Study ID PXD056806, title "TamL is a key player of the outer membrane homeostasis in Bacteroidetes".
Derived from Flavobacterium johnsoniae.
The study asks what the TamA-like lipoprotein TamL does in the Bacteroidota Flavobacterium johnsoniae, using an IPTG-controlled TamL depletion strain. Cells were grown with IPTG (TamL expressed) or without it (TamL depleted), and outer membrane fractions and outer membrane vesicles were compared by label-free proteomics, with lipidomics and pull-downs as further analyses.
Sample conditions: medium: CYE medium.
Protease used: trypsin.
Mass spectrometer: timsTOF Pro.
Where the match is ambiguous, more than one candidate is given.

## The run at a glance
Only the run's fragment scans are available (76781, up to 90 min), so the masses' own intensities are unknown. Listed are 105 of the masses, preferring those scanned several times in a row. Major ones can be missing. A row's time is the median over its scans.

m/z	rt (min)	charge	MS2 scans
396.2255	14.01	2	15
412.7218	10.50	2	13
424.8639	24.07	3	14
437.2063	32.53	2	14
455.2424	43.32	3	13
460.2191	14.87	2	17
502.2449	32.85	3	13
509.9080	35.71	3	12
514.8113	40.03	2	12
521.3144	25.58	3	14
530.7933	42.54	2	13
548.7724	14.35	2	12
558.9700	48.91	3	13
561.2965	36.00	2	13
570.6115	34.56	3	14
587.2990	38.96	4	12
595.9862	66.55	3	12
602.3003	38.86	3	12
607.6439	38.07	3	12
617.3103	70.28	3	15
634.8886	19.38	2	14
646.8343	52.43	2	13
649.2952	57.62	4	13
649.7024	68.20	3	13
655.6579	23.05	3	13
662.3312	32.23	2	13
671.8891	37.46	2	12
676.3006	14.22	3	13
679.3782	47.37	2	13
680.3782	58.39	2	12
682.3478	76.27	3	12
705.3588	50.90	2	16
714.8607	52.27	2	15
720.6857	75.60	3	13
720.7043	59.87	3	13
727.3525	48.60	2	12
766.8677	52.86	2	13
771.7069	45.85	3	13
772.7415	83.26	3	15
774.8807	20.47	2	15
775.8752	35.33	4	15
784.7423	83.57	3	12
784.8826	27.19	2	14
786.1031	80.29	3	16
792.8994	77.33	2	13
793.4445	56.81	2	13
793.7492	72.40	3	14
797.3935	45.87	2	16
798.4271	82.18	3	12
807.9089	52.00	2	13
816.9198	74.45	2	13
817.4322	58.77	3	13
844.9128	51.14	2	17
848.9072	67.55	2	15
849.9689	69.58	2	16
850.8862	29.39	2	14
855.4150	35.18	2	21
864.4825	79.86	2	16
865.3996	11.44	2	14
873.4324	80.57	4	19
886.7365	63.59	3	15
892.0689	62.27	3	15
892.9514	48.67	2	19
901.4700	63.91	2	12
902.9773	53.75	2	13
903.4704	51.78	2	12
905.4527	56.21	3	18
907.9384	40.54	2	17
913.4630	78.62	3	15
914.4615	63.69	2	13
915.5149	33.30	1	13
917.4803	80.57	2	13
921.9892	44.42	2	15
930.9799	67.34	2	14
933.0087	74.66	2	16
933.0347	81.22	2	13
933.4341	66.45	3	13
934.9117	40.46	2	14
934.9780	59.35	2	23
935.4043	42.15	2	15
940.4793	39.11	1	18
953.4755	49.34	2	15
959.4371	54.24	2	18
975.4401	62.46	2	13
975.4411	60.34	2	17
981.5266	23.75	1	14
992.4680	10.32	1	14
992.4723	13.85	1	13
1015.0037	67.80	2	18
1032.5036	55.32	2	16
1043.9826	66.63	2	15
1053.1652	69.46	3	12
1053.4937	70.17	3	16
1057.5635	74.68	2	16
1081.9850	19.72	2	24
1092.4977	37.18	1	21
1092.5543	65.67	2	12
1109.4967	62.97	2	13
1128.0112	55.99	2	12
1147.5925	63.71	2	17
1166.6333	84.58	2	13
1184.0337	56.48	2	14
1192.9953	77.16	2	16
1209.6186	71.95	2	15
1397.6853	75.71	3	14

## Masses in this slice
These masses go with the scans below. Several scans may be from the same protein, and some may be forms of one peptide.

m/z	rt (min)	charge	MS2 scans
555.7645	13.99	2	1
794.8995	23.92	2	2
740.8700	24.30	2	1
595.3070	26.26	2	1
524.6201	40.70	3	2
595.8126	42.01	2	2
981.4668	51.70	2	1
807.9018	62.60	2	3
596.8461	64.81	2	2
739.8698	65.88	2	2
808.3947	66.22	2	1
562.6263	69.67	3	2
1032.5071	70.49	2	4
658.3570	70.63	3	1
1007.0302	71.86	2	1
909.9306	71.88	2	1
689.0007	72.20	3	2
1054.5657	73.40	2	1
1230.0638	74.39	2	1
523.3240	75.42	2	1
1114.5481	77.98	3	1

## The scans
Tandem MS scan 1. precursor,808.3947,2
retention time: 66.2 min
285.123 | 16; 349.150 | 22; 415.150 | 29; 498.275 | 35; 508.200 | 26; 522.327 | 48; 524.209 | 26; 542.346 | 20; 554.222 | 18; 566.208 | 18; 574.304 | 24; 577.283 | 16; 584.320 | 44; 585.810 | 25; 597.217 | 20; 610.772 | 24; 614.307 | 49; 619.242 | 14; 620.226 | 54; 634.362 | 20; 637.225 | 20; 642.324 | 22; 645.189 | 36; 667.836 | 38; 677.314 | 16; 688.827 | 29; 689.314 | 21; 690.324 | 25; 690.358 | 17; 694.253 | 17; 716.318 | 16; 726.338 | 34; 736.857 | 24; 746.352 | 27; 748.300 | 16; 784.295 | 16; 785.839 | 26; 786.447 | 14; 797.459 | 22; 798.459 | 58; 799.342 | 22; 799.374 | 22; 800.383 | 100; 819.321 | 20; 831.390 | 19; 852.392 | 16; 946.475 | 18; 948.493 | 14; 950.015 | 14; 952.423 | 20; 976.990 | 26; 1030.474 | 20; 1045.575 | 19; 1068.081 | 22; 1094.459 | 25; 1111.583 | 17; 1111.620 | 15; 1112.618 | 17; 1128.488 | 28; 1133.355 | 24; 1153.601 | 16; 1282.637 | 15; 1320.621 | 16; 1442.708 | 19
Peak annotations:
mz,ion
522.33,y4
797.46,y6 +FQ
1111.58,y9 +N[Deamidated]QA
1282.64,y11 +NG
620.23,b6
748.30,b7 +Q
819.32,b8 +A
1094.46,b10 +FQ
726.34,y13-17(2+)
799.37,precursor-18(2+)
Call: FGENGN[Deamidated]QAFQYVIK
Reliability: unlikely
Could also be: FGENGNQ[Deamidated]AFQYVIK (unlikely); FGEN[Deamidated]GNQAFQYVIK (unlikely)
These differ only in where the modification sits.
Protein: Transporter, hydrophobe/amphiphile efflux-1 (HAE1) family (Fjoh_4131, A5FCD3), if the peptide is right

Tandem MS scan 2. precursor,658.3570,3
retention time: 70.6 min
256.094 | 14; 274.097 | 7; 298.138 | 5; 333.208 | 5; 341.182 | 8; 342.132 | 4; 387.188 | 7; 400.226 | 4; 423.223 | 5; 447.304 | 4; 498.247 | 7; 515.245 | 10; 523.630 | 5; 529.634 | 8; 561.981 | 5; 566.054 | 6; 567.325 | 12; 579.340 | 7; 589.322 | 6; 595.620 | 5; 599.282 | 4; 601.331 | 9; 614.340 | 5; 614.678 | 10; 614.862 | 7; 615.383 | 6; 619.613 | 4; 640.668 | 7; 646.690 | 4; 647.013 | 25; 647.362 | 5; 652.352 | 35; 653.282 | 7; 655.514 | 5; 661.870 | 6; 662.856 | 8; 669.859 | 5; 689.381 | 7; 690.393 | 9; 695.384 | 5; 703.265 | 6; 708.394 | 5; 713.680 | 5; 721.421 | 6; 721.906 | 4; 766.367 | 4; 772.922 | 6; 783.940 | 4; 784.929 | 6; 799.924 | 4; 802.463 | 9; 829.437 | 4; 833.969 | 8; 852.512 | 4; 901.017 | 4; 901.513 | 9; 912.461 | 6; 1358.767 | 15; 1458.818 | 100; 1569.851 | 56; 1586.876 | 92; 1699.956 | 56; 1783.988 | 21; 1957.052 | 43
Peak annotations:
mz,ion
333.21,y3 +SVK
689.38,y6 +NEL
802.46,y7 +L
579.34,y10(2+) +LNK
614.86,y11(2+) +A
1458.82,y13 +TE
1586.88,y14 +Q
1699.96,y15 +L
567.33,y15(3+)
901.02,y16(2+) +T
387.19,b4
515.25,b5 +Q
1569.85,y14-17
784.93,y14-18(2+)
1783.99,y16-17
256.09,b3-18
652.35,precursor-18(3+)
901.51,y16(2+) isotope
Call: DGTLQTEALNKLNELSVK
Reliability: confident
Protein: Uncharacterized metal-binding protein YceD, DUF177 family (SAMN05444388_111147, A0A1M5TIU1)

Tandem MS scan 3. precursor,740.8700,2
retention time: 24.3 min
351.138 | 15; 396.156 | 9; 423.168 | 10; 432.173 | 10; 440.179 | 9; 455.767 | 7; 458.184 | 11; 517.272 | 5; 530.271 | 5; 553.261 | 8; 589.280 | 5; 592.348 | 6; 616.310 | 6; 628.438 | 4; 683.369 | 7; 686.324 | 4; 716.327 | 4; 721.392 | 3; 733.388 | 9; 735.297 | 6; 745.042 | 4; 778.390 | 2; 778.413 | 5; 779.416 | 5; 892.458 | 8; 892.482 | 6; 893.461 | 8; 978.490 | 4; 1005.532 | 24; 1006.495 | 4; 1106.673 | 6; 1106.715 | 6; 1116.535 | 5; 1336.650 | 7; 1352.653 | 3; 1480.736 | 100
Peak annotations:
mz,ion
592.35,y5
721.39,y6 +E
778.41,y7 +G
892.46,y8 +N
1005.53,y9 +L
683.37,y13(2+)
589.28,b6
1116.54,b11
458.18,b5-18
1480.74,precursor
779.42,y7 isotope
893.46,y8 isotope
Call: DGTTTLNGEKVSMK
Reliability: confident
Protein: Outer membrane protein beta-barrel domain-containing protein (SAMN05444388_101630, A0A1M6QHY4)

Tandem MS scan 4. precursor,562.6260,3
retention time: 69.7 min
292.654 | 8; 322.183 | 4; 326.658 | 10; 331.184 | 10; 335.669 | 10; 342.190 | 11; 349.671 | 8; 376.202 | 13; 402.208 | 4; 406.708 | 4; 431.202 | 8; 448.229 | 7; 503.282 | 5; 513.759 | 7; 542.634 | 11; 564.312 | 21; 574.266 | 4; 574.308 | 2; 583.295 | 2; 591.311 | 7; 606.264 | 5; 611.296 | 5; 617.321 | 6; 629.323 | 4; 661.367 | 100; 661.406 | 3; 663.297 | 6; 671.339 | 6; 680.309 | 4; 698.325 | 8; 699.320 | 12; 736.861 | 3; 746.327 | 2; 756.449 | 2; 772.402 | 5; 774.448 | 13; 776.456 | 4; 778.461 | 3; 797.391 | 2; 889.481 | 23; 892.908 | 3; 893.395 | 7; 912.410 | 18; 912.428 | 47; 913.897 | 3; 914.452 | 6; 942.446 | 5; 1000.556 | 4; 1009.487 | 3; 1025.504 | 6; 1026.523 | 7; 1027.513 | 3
Peak annotations:
mz,ion
322.18,y2 +FR
564.31,y4 +IE
661.37,y5 +P
331.18,y5(2+)
774.45,y6 +L
889.48,y7 +D
448.23,b3 +YRQ
611.30,b4 +Y
698.33,b5 +S
349.67,b5(2+)
797.39,b6 +V
912.43,b7 +D
1025.50,b8 +L
756.45,y6-18
431.20,b3-17
680.31,b5-18
583.30,a4
Call: YRQYSVDLPIEFR
Reliability: confident
Protein: Outer membrane protein beta-barrel domain-containing protein (SAMN05444388_101630, A0A1M6QHY4)

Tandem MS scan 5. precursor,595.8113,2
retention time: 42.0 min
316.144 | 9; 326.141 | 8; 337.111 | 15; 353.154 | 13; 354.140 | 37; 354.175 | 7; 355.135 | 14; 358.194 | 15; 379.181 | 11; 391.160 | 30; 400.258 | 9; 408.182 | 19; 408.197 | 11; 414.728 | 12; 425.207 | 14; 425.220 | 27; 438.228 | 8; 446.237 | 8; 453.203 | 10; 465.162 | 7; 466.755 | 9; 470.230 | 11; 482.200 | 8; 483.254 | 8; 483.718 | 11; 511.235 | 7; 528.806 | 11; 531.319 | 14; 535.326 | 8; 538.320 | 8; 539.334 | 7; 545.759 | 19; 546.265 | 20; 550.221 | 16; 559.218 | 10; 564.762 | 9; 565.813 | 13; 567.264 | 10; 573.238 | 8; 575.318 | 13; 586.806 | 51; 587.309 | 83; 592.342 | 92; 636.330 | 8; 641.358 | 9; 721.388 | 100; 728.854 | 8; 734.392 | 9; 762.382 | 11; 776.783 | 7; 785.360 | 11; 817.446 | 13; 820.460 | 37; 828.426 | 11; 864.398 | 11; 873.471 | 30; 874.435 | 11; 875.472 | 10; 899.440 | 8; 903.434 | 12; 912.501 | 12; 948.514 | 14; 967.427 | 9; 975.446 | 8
Peak annotations:
mz,ion
535.33,y4
592.34,y5 +G
721.39,y6 +E
820.46,y7 +V
948.51,y8 +Q
470.23,b4
575.32,y5-17
353.15,b3-18
354.14,b3-17
453.20,b4-17
785.36,b7-18
899.44,b8-17
586.81,precursor-18(2+)
587.31,precursor-17(2+)
446.24,int GFLQ
Call: QNQVEGFLQK
Reliability: confident
Protein: Orotate phosphoribosyltransferase (pyrE, A0A1J7C7F1)

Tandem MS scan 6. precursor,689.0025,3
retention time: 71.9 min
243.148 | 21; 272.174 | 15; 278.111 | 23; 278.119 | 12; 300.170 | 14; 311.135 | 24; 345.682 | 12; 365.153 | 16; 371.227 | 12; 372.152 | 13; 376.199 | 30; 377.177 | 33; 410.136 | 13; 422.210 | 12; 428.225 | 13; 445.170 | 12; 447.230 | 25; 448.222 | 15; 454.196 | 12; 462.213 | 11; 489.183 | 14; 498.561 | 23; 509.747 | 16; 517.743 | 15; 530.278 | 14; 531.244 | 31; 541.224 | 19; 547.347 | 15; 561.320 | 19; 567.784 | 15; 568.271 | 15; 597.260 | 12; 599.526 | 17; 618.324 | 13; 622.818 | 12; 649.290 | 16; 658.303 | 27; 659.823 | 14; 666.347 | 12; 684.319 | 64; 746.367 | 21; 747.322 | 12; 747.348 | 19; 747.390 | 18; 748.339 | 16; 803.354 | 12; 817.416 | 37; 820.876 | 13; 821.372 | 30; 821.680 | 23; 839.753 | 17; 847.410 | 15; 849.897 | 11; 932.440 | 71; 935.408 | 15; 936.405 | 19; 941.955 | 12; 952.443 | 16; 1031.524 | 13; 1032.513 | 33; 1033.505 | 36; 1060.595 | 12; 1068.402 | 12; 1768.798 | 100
Peak annotations:
mz,ion
376.20,y3 +SNR
447.23,y4 +A
746.37,y7 +GEI
817.42,y8 +A
932.44,y9 +D
1031.52,y10 +V
622.82,y12(2+) +NV
658.30,b7
821.37,b8 +Y
935.41,b9 +N
541.22,b6-18
803.35,b8-18
371.23,int GTIV
Call: DGN[Deamidated]GTIVYNVVDAGEIASNR
Reliability: likely
Protein: Outer membrane protein beta-barrel domain-containing protein (SAMN05444388_101630, A0A1M6QHY4), if the peptide is right

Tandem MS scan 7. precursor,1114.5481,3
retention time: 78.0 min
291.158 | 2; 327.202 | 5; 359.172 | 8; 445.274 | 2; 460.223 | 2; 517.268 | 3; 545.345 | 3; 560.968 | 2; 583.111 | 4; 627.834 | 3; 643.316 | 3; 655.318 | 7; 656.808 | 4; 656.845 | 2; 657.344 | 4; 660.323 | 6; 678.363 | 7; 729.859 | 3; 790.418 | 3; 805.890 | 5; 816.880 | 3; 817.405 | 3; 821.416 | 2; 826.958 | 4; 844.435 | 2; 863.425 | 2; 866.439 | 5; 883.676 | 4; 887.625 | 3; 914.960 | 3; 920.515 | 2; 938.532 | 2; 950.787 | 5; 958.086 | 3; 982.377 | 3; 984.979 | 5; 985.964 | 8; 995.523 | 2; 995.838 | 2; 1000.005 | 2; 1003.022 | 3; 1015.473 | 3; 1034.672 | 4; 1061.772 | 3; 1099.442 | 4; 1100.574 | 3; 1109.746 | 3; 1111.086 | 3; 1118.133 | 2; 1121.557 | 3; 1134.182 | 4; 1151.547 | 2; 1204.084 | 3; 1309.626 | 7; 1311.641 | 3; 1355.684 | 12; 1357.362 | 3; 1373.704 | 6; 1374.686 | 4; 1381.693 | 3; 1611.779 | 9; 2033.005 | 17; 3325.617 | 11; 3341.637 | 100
Peak annotations:
mz,ion
445.27,y4
790.42,y7 +MDV
1309.63,y11
655.32,y11(2+)
805.89,y14(2+) +PGF
984.98,y17(2+) +PFN
1121.56,y20(2+) +ATT
1100.57,b9
1373.70,b12 +ATT
866.44,b15(2+) +PFN
914.96,b16(2+) +P
2033.01,b18 +GF
678.36,b6-18
627.83,b11-18(2+)
1355.68,b12-18
3341.64,precursor
327.20,int VNL
359.17,int PFN
Call: LAERPEIQYATTPFNPGFPQYMMDVNLAK
Reliability: probable
Protein: Transporter, hydrophobe/amphiphile efflux-1 (HAE1) family (Fjoh_4131, A5FCD3)

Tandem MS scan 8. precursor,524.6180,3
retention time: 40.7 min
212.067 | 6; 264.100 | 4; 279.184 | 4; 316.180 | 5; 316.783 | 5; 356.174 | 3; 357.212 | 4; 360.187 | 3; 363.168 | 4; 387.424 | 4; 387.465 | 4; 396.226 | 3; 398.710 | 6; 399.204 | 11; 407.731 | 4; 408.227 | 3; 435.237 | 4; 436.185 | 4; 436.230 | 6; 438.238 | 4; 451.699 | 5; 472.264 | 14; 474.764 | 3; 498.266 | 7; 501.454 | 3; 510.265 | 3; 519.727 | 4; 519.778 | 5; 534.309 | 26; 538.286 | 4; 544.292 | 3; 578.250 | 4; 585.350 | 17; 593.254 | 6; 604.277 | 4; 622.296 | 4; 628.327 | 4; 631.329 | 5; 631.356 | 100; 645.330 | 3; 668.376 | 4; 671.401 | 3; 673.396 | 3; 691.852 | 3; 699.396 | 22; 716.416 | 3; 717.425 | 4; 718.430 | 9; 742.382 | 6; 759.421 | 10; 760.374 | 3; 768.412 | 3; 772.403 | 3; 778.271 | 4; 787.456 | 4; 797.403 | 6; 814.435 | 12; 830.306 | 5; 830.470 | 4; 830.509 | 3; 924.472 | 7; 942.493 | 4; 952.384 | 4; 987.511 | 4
Peak annotations:
mz,ion
435.24,y3 +YPR
534.31,y4 +V
631.36,y5 +P
316.18,y5(2+)
759.42,y6 +Q
987.51,y8 +NN
472.26,b4
585.35,b5 +L
699.40,b6 +N
519.78,b9(2+) +NQP
742.38,y6-17
398.71,b7-17(2+)
924.47,b8-17
671.40,a6
396.23,int PALN
510.27,int PALNN
Call: FRPALNNQPVYPR
Reliability: confident
Protein: Probable oxidoreductase, LLM family (SAMN05444388_104266, A0A1M6UST1)

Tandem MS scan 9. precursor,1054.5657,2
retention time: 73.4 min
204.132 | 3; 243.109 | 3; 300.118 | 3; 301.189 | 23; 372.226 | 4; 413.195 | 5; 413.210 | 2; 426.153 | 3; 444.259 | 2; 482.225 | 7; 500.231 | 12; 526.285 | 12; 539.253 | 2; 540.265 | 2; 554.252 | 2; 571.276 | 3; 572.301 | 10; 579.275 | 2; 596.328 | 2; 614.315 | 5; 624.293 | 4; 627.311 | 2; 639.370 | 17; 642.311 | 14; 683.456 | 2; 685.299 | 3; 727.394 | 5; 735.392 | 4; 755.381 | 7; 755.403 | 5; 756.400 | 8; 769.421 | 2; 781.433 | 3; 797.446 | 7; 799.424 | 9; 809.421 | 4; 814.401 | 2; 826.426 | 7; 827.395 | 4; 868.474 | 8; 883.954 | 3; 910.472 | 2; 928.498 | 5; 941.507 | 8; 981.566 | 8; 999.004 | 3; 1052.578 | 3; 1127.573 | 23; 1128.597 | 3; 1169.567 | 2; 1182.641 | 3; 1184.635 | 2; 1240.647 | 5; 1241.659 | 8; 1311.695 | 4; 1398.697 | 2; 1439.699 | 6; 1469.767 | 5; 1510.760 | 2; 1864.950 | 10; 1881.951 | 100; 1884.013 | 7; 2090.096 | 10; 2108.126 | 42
Peak annotations:
mz,ion
204.13,y2 +GK
301.19,y3 +P
372.23,y4 +A
572.30,y6 +EA
799.42,y8 +NI
1127.57,y11 +AEQ
1240.65,y12 +L
1311.70,y13 +A
1469.77,y15 +SA
735.39,y15(2+)
1881.95,y19
526.29,b5
639.37,b6 +I
797.45,b8 +SA
868.47,b9 +A
981.57,b10 +L
1052.58,b11 +A
781.43,y8-18
910.47,y9-17
883.95,y18-18(2+)
1864.95,y19-17
2108.13,precursor
243.11,int QN
300.12,int PSD
500.23,int PSDIS
Call: LIPSDISAALAEQNIEAAPGK
Reliability: confident
Protein: Transporter, hydrophobe/amphiphile efflux-1 (HAE1) family (Fjoh_4131, A5FCD3)

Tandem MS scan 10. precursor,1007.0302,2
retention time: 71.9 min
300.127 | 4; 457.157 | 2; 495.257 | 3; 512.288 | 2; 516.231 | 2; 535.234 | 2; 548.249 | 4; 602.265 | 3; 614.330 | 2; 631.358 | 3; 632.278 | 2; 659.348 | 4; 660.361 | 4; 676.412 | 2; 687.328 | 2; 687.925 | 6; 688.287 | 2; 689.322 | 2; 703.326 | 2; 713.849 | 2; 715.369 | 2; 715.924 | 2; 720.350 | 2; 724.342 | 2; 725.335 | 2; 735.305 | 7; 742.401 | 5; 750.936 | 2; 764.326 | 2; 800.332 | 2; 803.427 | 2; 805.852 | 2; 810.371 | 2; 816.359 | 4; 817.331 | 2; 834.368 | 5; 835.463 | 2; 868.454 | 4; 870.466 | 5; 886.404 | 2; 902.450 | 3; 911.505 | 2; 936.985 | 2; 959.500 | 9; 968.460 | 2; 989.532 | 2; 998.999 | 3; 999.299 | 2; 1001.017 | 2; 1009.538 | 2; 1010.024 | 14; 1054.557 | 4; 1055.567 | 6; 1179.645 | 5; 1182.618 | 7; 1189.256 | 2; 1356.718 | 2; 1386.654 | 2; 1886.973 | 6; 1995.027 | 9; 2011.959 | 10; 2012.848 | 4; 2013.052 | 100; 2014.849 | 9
Peak annotations:
mz,ion
676.41,y6
1054.56,y10
1182.62,y12 +GA
512.29,b5
659.35,b6 +F
959.50,b10
495.26,b5-17
742.40,b7-18
631.36,a6
2013.05,precursor
1055.57,y10 isotope
Call: IVGQNFTAGAGSAYSMVIVK
Reliability: probable
Protein: Transporter, hydrophobe/amphiphile efflux-1 (HAE1) family (Fjoh_4131, A5FCD3)

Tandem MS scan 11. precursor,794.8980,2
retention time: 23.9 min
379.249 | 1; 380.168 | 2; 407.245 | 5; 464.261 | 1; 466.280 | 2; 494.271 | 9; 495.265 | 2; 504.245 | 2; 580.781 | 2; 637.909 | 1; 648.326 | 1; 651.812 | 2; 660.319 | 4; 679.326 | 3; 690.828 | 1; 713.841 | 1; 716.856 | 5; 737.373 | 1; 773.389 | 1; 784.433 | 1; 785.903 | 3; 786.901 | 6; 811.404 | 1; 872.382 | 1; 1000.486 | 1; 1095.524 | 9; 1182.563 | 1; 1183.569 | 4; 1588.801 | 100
Peak annotations:
mz,ion
679.33,y6
1095.52,y10
1182.56,y11 +S
660.32,y12(2+) +H
716.86,y13(2+) +L
407.25,b4
494.27,b5 +S
811.40,b8 +PGY
651.81,y12-17(2+)
648.33,b13-18(2+)
466.28,a5
785.90,precursor-18(2+)
1588.80,precursor
504.25,int PGYVS
Call: VGLHSPGYVSNTTEK
Reliability: probable
Protein: Probable oxidoreductase, LLM family (SAMN05444388_104266, A0A1M6UST1)

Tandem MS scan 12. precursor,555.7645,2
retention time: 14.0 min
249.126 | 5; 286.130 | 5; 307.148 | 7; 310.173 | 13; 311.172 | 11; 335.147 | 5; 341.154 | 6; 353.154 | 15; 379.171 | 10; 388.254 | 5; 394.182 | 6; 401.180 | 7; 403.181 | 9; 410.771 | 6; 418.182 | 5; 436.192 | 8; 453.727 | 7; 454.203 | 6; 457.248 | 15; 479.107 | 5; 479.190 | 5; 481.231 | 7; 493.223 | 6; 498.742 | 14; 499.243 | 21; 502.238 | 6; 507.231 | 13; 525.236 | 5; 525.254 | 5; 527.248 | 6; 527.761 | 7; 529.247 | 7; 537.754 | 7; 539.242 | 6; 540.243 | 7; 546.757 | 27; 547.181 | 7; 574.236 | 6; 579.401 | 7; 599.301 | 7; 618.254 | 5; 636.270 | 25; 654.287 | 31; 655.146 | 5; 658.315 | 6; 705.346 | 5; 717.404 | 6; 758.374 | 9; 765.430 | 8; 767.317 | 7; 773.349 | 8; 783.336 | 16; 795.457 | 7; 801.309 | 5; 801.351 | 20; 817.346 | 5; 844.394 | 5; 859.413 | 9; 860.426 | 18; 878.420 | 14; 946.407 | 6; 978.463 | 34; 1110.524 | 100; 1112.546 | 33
Peak annotations:
mz,ion
310.17,y2 +YK
457.25,y3 +F
758.37,y6 +TAE
859.41,y7 +T
498.74,y8(2+) +H
527.25,y9(2+) +G
353.15,b4
454.20,b5 +T
525.24,b6 +A
654.29,b7 +E
801.35,b8 +F
401.18,b8(2+)
978.46,y8-18
335.15,b4-18
436.19,b5-18
507.23,b6-18
636.27,b7-18
783.34,b8-18
946.41,b9-18
546.76,precursor-18(2+)
1110.52,precursor
403.18,int TTAE
Call: GGHTTAEFYK
Reliability: confident
Protein: Transporter, hydrophobe/amphiphile efflux-1 (HAE1) family (Fjoh_4131, A5FCD3)

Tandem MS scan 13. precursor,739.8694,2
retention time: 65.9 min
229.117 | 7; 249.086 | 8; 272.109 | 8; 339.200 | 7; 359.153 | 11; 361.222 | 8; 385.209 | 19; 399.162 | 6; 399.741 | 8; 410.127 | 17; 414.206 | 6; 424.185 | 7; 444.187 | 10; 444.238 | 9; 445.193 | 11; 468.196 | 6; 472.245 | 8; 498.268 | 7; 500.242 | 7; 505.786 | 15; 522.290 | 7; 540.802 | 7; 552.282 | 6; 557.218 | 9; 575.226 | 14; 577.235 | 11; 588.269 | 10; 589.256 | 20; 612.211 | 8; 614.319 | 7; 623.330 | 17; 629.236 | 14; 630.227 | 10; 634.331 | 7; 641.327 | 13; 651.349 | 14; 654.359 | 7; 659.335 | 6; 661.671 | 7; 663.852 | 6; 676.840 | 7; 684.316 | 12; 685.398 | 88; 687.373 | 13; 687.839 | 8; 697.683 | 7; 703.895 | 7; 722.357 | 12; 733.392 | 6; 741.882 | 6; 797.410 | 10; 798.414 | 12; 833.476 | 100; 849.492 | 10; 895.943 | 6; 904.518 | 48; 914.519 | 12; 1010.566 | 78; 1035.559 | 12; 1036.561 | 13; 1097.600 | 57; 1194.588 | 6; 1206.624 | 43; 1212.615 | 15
Peak annotations:
mz,ion
522.29,y4
833.48,y7 +PIT
904.52,y8 +A
1035.56,y9 +M
1206.62,y11 +GN
444.19,b5
575.23,b6 +M
557.22,b6-18
629.24,b7-17
687.37,int PITEFV
1036.56,y9 isotope
Call: NSAGNMAPITEFVK
Reliability: probable
Protein: Transporter, hydrophobe/amphiphile efflux-1 (HAE1) family (Fjoh_4131, A5FCD3)

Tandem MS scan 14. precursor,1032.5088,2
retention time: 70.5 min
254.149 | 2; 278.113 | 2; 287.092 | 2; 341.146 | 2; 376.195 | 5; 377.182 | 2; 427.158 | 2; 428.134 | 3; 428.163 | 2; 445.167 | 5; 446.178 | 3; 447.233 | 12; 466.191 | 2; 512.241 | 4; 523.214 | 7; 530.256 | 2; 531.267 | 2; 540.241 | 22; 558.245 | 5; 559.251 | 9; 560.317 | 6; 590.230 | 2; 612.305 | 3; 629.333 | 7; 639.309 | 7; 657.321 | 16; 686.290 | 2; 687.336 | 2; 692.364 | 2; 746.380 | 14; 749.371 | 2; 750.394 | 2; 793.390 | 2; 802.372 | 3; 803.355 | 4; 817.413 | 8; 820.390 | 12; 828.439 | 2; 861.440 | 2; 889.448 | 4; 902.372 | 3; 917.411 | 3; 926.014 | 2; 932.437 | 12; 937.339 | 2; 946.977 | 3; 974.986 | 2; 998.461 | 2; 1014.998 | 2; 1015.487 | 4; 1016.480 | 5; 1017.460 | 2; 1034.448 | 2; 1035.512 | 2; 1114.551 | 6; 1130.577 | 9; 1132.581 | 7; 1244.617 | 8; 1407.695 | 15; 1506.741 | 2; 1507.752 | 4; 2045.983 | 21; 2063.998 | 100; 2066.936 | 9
Peak annotations:
mz,ion
376.20,y3 +SNR
447.23,y4 +A
560.32,y5 +I
746.38,y7 +GE
817.41,y8 +A
932.44,y9 +D
1130.58,y11 +VV
1244.62,y12 +N
1407.70,y13 +Y
1506.74,y14 +V
889.45,y17(2+) +GTI
974.99,y19(2+) +GN
445.17,b5
558.25,b6 +I
657.32,b7 +V
820.39,b8 +Y
1132.58,b11 +NVV
427.16,b5-18
428.13,b5-17
540.24,b6-18
639.31,b7-18
802.37,b8-18
803.36,b8-17
917.41,b9-17
1015.49,b10-18
1016.48,b10-17
1114.55,b11-18
530.26,a6
2064.00,precursor
278.11,int YN
377.18,int VYN
Call: DGNGTIVYNVVDAGEIASNR
Reliability: confident
Protein: Outer membrane protein beta-barrel domain-containing protein (SAMN05444388_101630, A0A1M6QHY4)

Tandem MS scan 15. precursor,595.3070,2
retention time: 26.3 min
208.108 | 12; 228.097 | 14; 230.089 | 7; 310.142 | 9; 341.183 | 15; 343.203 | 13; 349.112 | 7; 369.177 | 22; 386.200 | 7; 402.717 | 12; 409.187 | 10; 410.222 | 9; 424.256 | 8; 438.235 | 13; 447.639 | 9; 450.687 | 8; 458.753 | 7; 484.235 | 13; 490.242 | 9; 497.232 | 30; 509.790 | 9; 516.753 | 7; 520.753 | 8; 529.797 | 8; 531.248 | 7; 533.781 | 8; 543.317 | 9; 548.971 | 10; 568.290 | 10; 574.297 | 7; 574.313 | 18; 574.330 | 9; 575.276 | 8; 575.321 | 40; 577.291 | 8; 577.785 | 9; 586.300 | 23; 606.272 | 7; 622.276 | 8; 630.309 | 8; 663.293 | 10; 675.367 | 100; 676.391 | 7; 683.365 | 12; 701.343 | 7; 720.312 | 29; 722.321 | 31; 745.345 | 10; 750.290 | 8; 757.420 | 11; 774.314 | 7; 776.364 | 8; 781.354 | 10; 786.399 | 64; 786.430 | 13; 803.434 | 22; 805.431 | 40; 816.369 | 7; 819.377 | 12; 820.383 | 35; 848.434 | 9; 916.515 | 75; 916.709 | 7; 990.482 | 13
Compared with scan 2, the neutral mass is about 783.45 Da lighter. Shifted by that mass: scan 2's y13 to 675.37 (y6 here), y14 to 803.43 (y7 here), y15 to 916.52 (y8 here).
Peak annotations:
mz,ion
574.31,y5
675.37,y6 +T
803.43,y7 +Q
916.52,y8 +L
458.75,y8(2+)
745.35,b7
816.37,b8 +A
786.40,y7-17
369.18,b4-18
497.23,b5-18
586.30,precursor-18(2+)
Call: DGTLQTEALNK
Reliability: confident
Protein: Uncharacterized metal-binding protein YceD, DUF177 family (SAMN05444388_111147, A0A1M5TIU1)

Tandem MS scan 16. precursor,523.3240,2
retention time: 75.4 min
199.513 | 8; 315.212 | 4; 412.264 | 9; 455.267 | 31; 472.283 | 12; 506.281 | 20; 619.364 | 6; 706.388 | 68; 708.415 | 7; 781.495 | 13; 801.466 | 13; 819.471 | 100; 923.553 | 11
Peak annotations:
mz,ion
472.28,y4
619.36,y5 +F
706.39,y6 +S
819.47,y7 +L
455.27,y4-17
801.47,y7-18
Call: LILSFPSIR
Reliability: confident
Protein: Orotate phosphoribosyltransferase (pyrE, A0A1J7C7F1)

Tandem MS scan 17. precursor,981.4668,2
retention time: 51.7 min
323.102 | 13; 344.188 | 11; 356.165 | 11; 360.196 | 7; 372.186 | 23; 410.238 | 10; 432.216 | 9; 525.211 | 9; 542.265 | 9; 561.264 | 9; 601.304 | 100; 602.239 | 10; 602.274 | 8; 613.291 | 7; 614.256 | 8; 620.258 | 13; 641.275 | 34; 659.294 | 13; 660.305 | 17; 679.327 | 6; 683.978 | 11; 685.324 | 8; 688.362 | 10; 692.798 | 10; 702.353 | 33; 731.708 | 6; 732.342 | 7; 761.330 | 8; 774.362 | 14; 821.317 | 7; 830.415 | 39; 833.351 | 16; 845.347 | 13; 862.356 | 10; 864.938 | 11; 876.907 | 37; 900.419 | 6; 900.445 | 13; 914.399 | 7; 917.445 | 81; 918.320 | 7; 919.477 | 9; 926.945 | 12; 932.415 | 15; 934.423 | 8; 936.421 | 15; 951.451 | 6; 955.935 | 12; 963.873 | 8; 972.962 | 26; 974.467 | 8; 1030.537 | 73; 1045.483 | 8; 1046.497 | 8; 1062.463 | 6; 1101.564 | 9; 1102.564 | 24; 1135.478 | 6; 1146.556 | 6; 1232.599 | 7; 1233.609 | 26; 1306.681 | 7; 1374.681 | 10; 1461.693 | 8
Peak annotations:
mz,ion
360.20,y3 +NAR
601.30,y6 +PGS
702.35,y7 +T
830.42,y8 +Q
917.45,y9 +S
1030.54,y10 +I
1101.56,y11 +A
1232.60,y12 +M
1374.68,y14 +AA
1461.69,y15 +S
372.19,b4
659.29,b7 +ESA
932.42,b10 +AMA
1045.48,b11 +I
685.32,y7-17
900.42,y9-17
679.33,y14-17(2+)
914.40,b10-18
972.96,precursor-17(2+)
Call: TNGVESAAMAISQTPGSNAR
Reliability: confident
Protein: Transporter, hydrophobe/amphiphile efflux-1 (HAE1) family (Fjoh_4131, A5FCD3)

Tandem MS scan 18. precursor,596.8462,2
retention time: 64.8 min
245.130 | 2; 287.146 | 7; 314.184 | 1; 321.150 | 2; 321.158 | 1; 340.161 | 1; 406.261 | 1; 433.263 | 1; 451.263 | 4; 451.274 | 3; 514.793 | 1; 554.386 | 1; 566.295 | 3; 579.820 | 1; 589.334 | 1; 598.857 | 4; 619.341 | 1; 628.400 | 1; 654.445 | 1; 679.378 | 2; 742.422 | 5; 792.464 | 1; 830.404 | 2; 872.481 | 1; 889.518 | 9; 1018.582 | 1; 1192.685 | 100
Peak annotations:
mz,ion
451.26,y3 +LYR
566.30,y4 +D
679.38,y5 +I
792.46,y6 +L
889.52,y7 +P
742.42,b6
1018.58,b8 +LY
321.16,y2-17
872.48,y7-17
514.79,y8-17(2+)
287.15,b2-17
1192.69,precursor
Call: FRPLIDLYR
Reliability: confident
Protein: Probable oxidoreductase, LLM family (SAMN05444388_104266, A0A1M6UST1)

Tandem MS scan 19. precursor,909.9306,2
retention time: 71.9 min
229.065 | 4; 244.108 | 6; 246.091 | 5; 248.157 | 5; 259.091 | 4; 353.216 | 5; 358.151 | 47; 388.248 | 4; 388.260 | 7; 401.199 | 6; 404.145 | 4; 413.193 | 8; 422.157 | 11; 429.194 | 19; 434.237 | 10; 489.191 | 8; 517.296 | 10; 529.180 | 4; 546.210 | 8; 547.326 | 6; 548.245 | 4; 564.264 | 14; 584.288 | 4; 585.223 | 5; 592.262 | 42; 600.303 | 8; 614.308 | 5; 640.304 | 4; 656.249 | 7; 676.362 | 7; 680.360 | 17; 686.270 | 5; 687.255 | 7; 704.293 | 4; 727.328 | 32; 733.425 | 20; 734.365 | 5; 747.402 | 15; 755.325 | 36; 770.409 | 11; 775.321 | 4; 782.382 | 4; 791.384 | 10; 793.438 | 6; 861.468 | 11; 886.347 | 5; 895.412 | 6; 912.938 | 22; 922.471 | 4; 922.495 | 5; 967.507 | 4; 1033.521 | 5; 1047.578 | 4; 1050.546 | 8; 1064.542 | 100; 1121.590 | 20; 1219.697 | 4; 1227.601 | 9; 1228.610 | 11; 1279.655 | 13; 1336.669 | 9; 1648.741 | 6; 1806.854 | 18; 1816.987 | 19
Peak annotations:
mz,ion
248.16,y2 +TK
434.24,y3 +W
547.33,y4 +L
676.36,y5 +E
747.40,y6 +A
967.51,y8 +GY
1064.54,y9 +P
1227.60,y10 +Y
614.31,y10(2+)
1648.74,y13 +EEY
429.19,b4
592.26,b5 +Y
755.33,b6 +Y
564.26,a5
727.33,a6
404.15,int EEY-18
422.16,int EEY
1228.61,y10 isotope
Call: AVEEYYPGYAELWTK
Reliability: confident
Protein: Probable oxidoreductase, LLM family (SAMN05444388_104266, A0A1M6UST1)

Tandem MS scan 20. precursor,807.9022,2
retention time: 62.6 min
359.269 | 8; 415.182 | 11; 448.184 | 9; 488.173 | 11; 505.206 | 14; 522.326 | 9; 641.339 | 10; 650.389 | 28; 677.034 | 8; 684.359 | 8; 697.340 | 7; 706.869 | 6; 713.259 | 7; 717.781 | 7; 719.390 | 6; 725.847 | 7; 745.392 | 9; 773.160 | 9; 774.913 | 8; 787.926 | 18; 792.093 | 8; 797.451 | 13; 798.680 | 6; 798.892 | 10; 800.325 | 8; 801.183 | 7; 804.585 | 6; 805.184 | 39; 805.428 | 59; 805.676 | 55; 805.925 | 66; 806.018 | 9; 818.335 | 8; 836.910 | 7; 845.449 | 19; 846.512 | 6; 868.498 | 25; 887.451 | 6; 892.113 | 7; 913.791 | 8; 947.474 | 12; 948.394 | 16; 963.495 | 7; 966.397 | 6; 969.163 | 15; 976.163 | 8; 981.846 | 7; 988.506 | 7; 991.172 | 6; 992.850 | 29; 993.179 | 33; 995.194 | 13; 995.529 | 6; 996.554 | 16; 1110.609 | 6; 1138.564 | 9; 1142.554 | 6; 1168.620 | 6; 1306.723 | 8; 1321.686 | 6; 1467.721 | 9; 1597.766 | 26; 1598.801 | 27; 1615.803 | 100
Peak annotations:
mz,ion
359.27,y3 +VIK
522.33,y4 +Y
650.39,y5 +Q
797.45,y6 +F
868.50,y7 +A
996.55,y8 +Q
1110.61,y9 +N
641.34,y11(2+) +NG
1467.72,y13 +GE
448.18,b4
505.21,b5 +G
818.34,b8 +NQA
697.34,y12-17(2+)
725.85,y13-17(2+)
488.17,b5-17
800.33,b8-18
948.39,b9-17
798.89,precursor-18(2+)
Call: FGENGNQAFQYVIK
Reliability: confident
Protein: Transporter, hydrophobe/amphiphile efflux-1 (HAE1) family (Fjoh_4131, A5FCD3)

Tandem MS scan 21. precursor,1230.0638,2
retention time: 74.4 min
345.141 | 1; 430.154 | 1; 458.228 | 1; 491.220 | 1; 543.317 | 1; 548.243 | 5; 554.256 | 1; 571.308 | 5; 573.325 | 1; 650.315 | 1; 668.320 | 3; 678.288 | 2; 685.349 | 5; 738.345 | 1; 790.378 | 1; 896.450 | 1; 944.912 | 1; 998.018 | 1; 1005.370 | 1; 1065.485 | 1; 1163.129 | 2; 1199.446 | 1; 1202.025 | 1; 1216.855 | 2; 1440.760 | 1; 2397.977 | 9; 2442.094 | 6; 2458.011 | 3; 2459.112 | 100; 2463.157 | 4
Peak annotations:
mz,ion
491.22,y4
548.24,y5 +G
790.38,y7 +LE
944.91,y16(2+)
1065.49,y18(2+) +QL
458.23,b4
571.31,b5 +L
685.35,b6 +N
896.45,b8 +PN
668.32,b6-17
543.32,a5
2459.11,precursor
Call: IESQLNPNYSFDNFLEGDSNR
Reliability: probable
Protein: Chromosomal replication initiator protein DnaA (dnaA, A0A1J7BZ45)

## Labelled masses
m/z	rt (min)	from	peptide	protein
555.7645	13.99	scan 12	GGHTTAEFYK	Transporter, hydrophobe/amphiphile efflux-1 (HAE1) family (A5FCD3)
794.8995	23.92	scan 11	VGLHSPGYVSNTTEK	Probable oxidoreductase, LLM family (A0A1M6UST1)
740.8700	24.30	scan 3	DGTTTLNGEKVSMK	Outer membrane protein beta-barrel domain-containing protein (A0A1M6QHY4)
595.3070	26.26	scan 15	DGTLQTEALNK	Uncharacterized metal-binding protein YceD, DUF177 family (A0A1M5TIU1)
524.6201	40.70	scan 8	FRPALNNQPVYPR	Probable oxidoreductase, LLM family (A0A1M6UST1)
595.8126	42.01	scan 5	QNQVEGFLQK	pyrE
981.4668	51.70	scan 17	TNGVESAAMAISQTPGSNAR	Transporter, hydrophobe/amphiphile efflux-1 (HAE1) family (A5FCD3)
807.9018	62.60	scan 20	FGENGNQAFQYVIK	Transporter, hydrophobe/amphiphile efflux-1 (HAE1) family (A5FCD3)
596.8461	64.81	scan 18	FRPLIDLYR	Probable oxidoreductase, LLM family (A0A1M6UST1)
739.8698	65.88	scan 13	NSAGNMAPITEFVK	Transporter, hydrophobe/amphiphile efflux-1 (HAE1) family (A5FCD3)
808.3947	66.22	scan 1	FGENGN[Deamidated]QAFQYVIK (only a guess)	Transporter, hydrophobe/amphiphile efflux-1 (HAE1) family (A5FCD3), if the peptide is right
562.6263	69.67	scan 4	YRQYSVDLPIEFR	Outer membrane protein beta-barrel domain-containing protein (A0A1M6QHY4)
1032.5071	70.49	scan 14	DGNGTIVYNVVDAGEIASNR	Outer membrane protein beta-barrel domain-containing protein (A0A1M6QHY4)
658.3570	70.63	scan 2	DGTLQTEALNKLNELSVK	Uncharacterized metal-binding protein YceD, DUF177 family (A0A1M5TIU1)
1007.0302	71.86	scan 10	IVGQNFTAGAGSAYSMVIVK	Transporter, hydrophobe/amphiphile efflux-1 (HAE1) family (A5FCD3)
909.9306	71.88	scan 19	AVEEYYPGYAELWTK	Probable oxidoreductase, LLM family (A0A1M6UST1)
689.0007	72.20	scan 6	DGN[Deamidated]GTIVYNVVDAGEIASNR (uncertain)	Outer membrane protein beta-barrel domain-containing protein (A0A1M6QHY4), if the peptide is right
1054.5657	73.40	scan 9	LIPSDISAALAEQNIEAAPGK	Transporter, hydrophobe/amphiphile efflux-1 (HAE1) family (A5FCD3)
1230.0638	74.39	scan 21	IESQLNPNYSFDNFLEGDSNR	dnaA
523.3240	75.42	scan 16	LILSFPSIR	pyrE
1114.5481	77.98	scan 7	LAERPEIQYATTPFNPGFPQYMMDVNLAK	Transporter, hydrophobe/amphiphile efflux-1 (HAE1) family (A5FCD3)

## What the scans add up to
- Scans 2 and 15: 2 peptides of Uncharacterized metal-binding protein YceD, DUF177 family (SAMN05444388_111147, A0A1M5TIU1). These scans cover residues 137-154 of its 180 residues.
- Scans 3, 4 and 14: 3 peptides of Outer membrane protein beta-barrel domain-containing protein (SAMN05444388_101630, A0A1M6QHY4). These scans cover residues 104-136 and 211-224 of its 235 residues. Scan 6 may belong here too.
- Scans 5 and 16: 2 peptides of Orotate phosphoribosyltransferase (pyrE, A0A1J7C7F1). These scans cover residues 45-53 and 109-118 of its 214 residues.
- Scans 7, 9, 10, 12, 13, 17 and 20: 7 peptides of Transporter, hydrophobe/amphiphile efflux-1 (HAE1) family (Fjoh_4131, A5FCD3). These scans cover residues 199-233, 279-298, 610-629, 684-693, 702-730 and 788-801 of its 1057 residues. Scan 1 may belong here too.
- Scans 8, 11, 18 and 19: 4 peptides of Probable oxidoreductase, LLM family (SAMN05444388_104266, A0A1M6UST1). These scans cover residues 153-165, 206-214 and 229-258 of its 340 residues.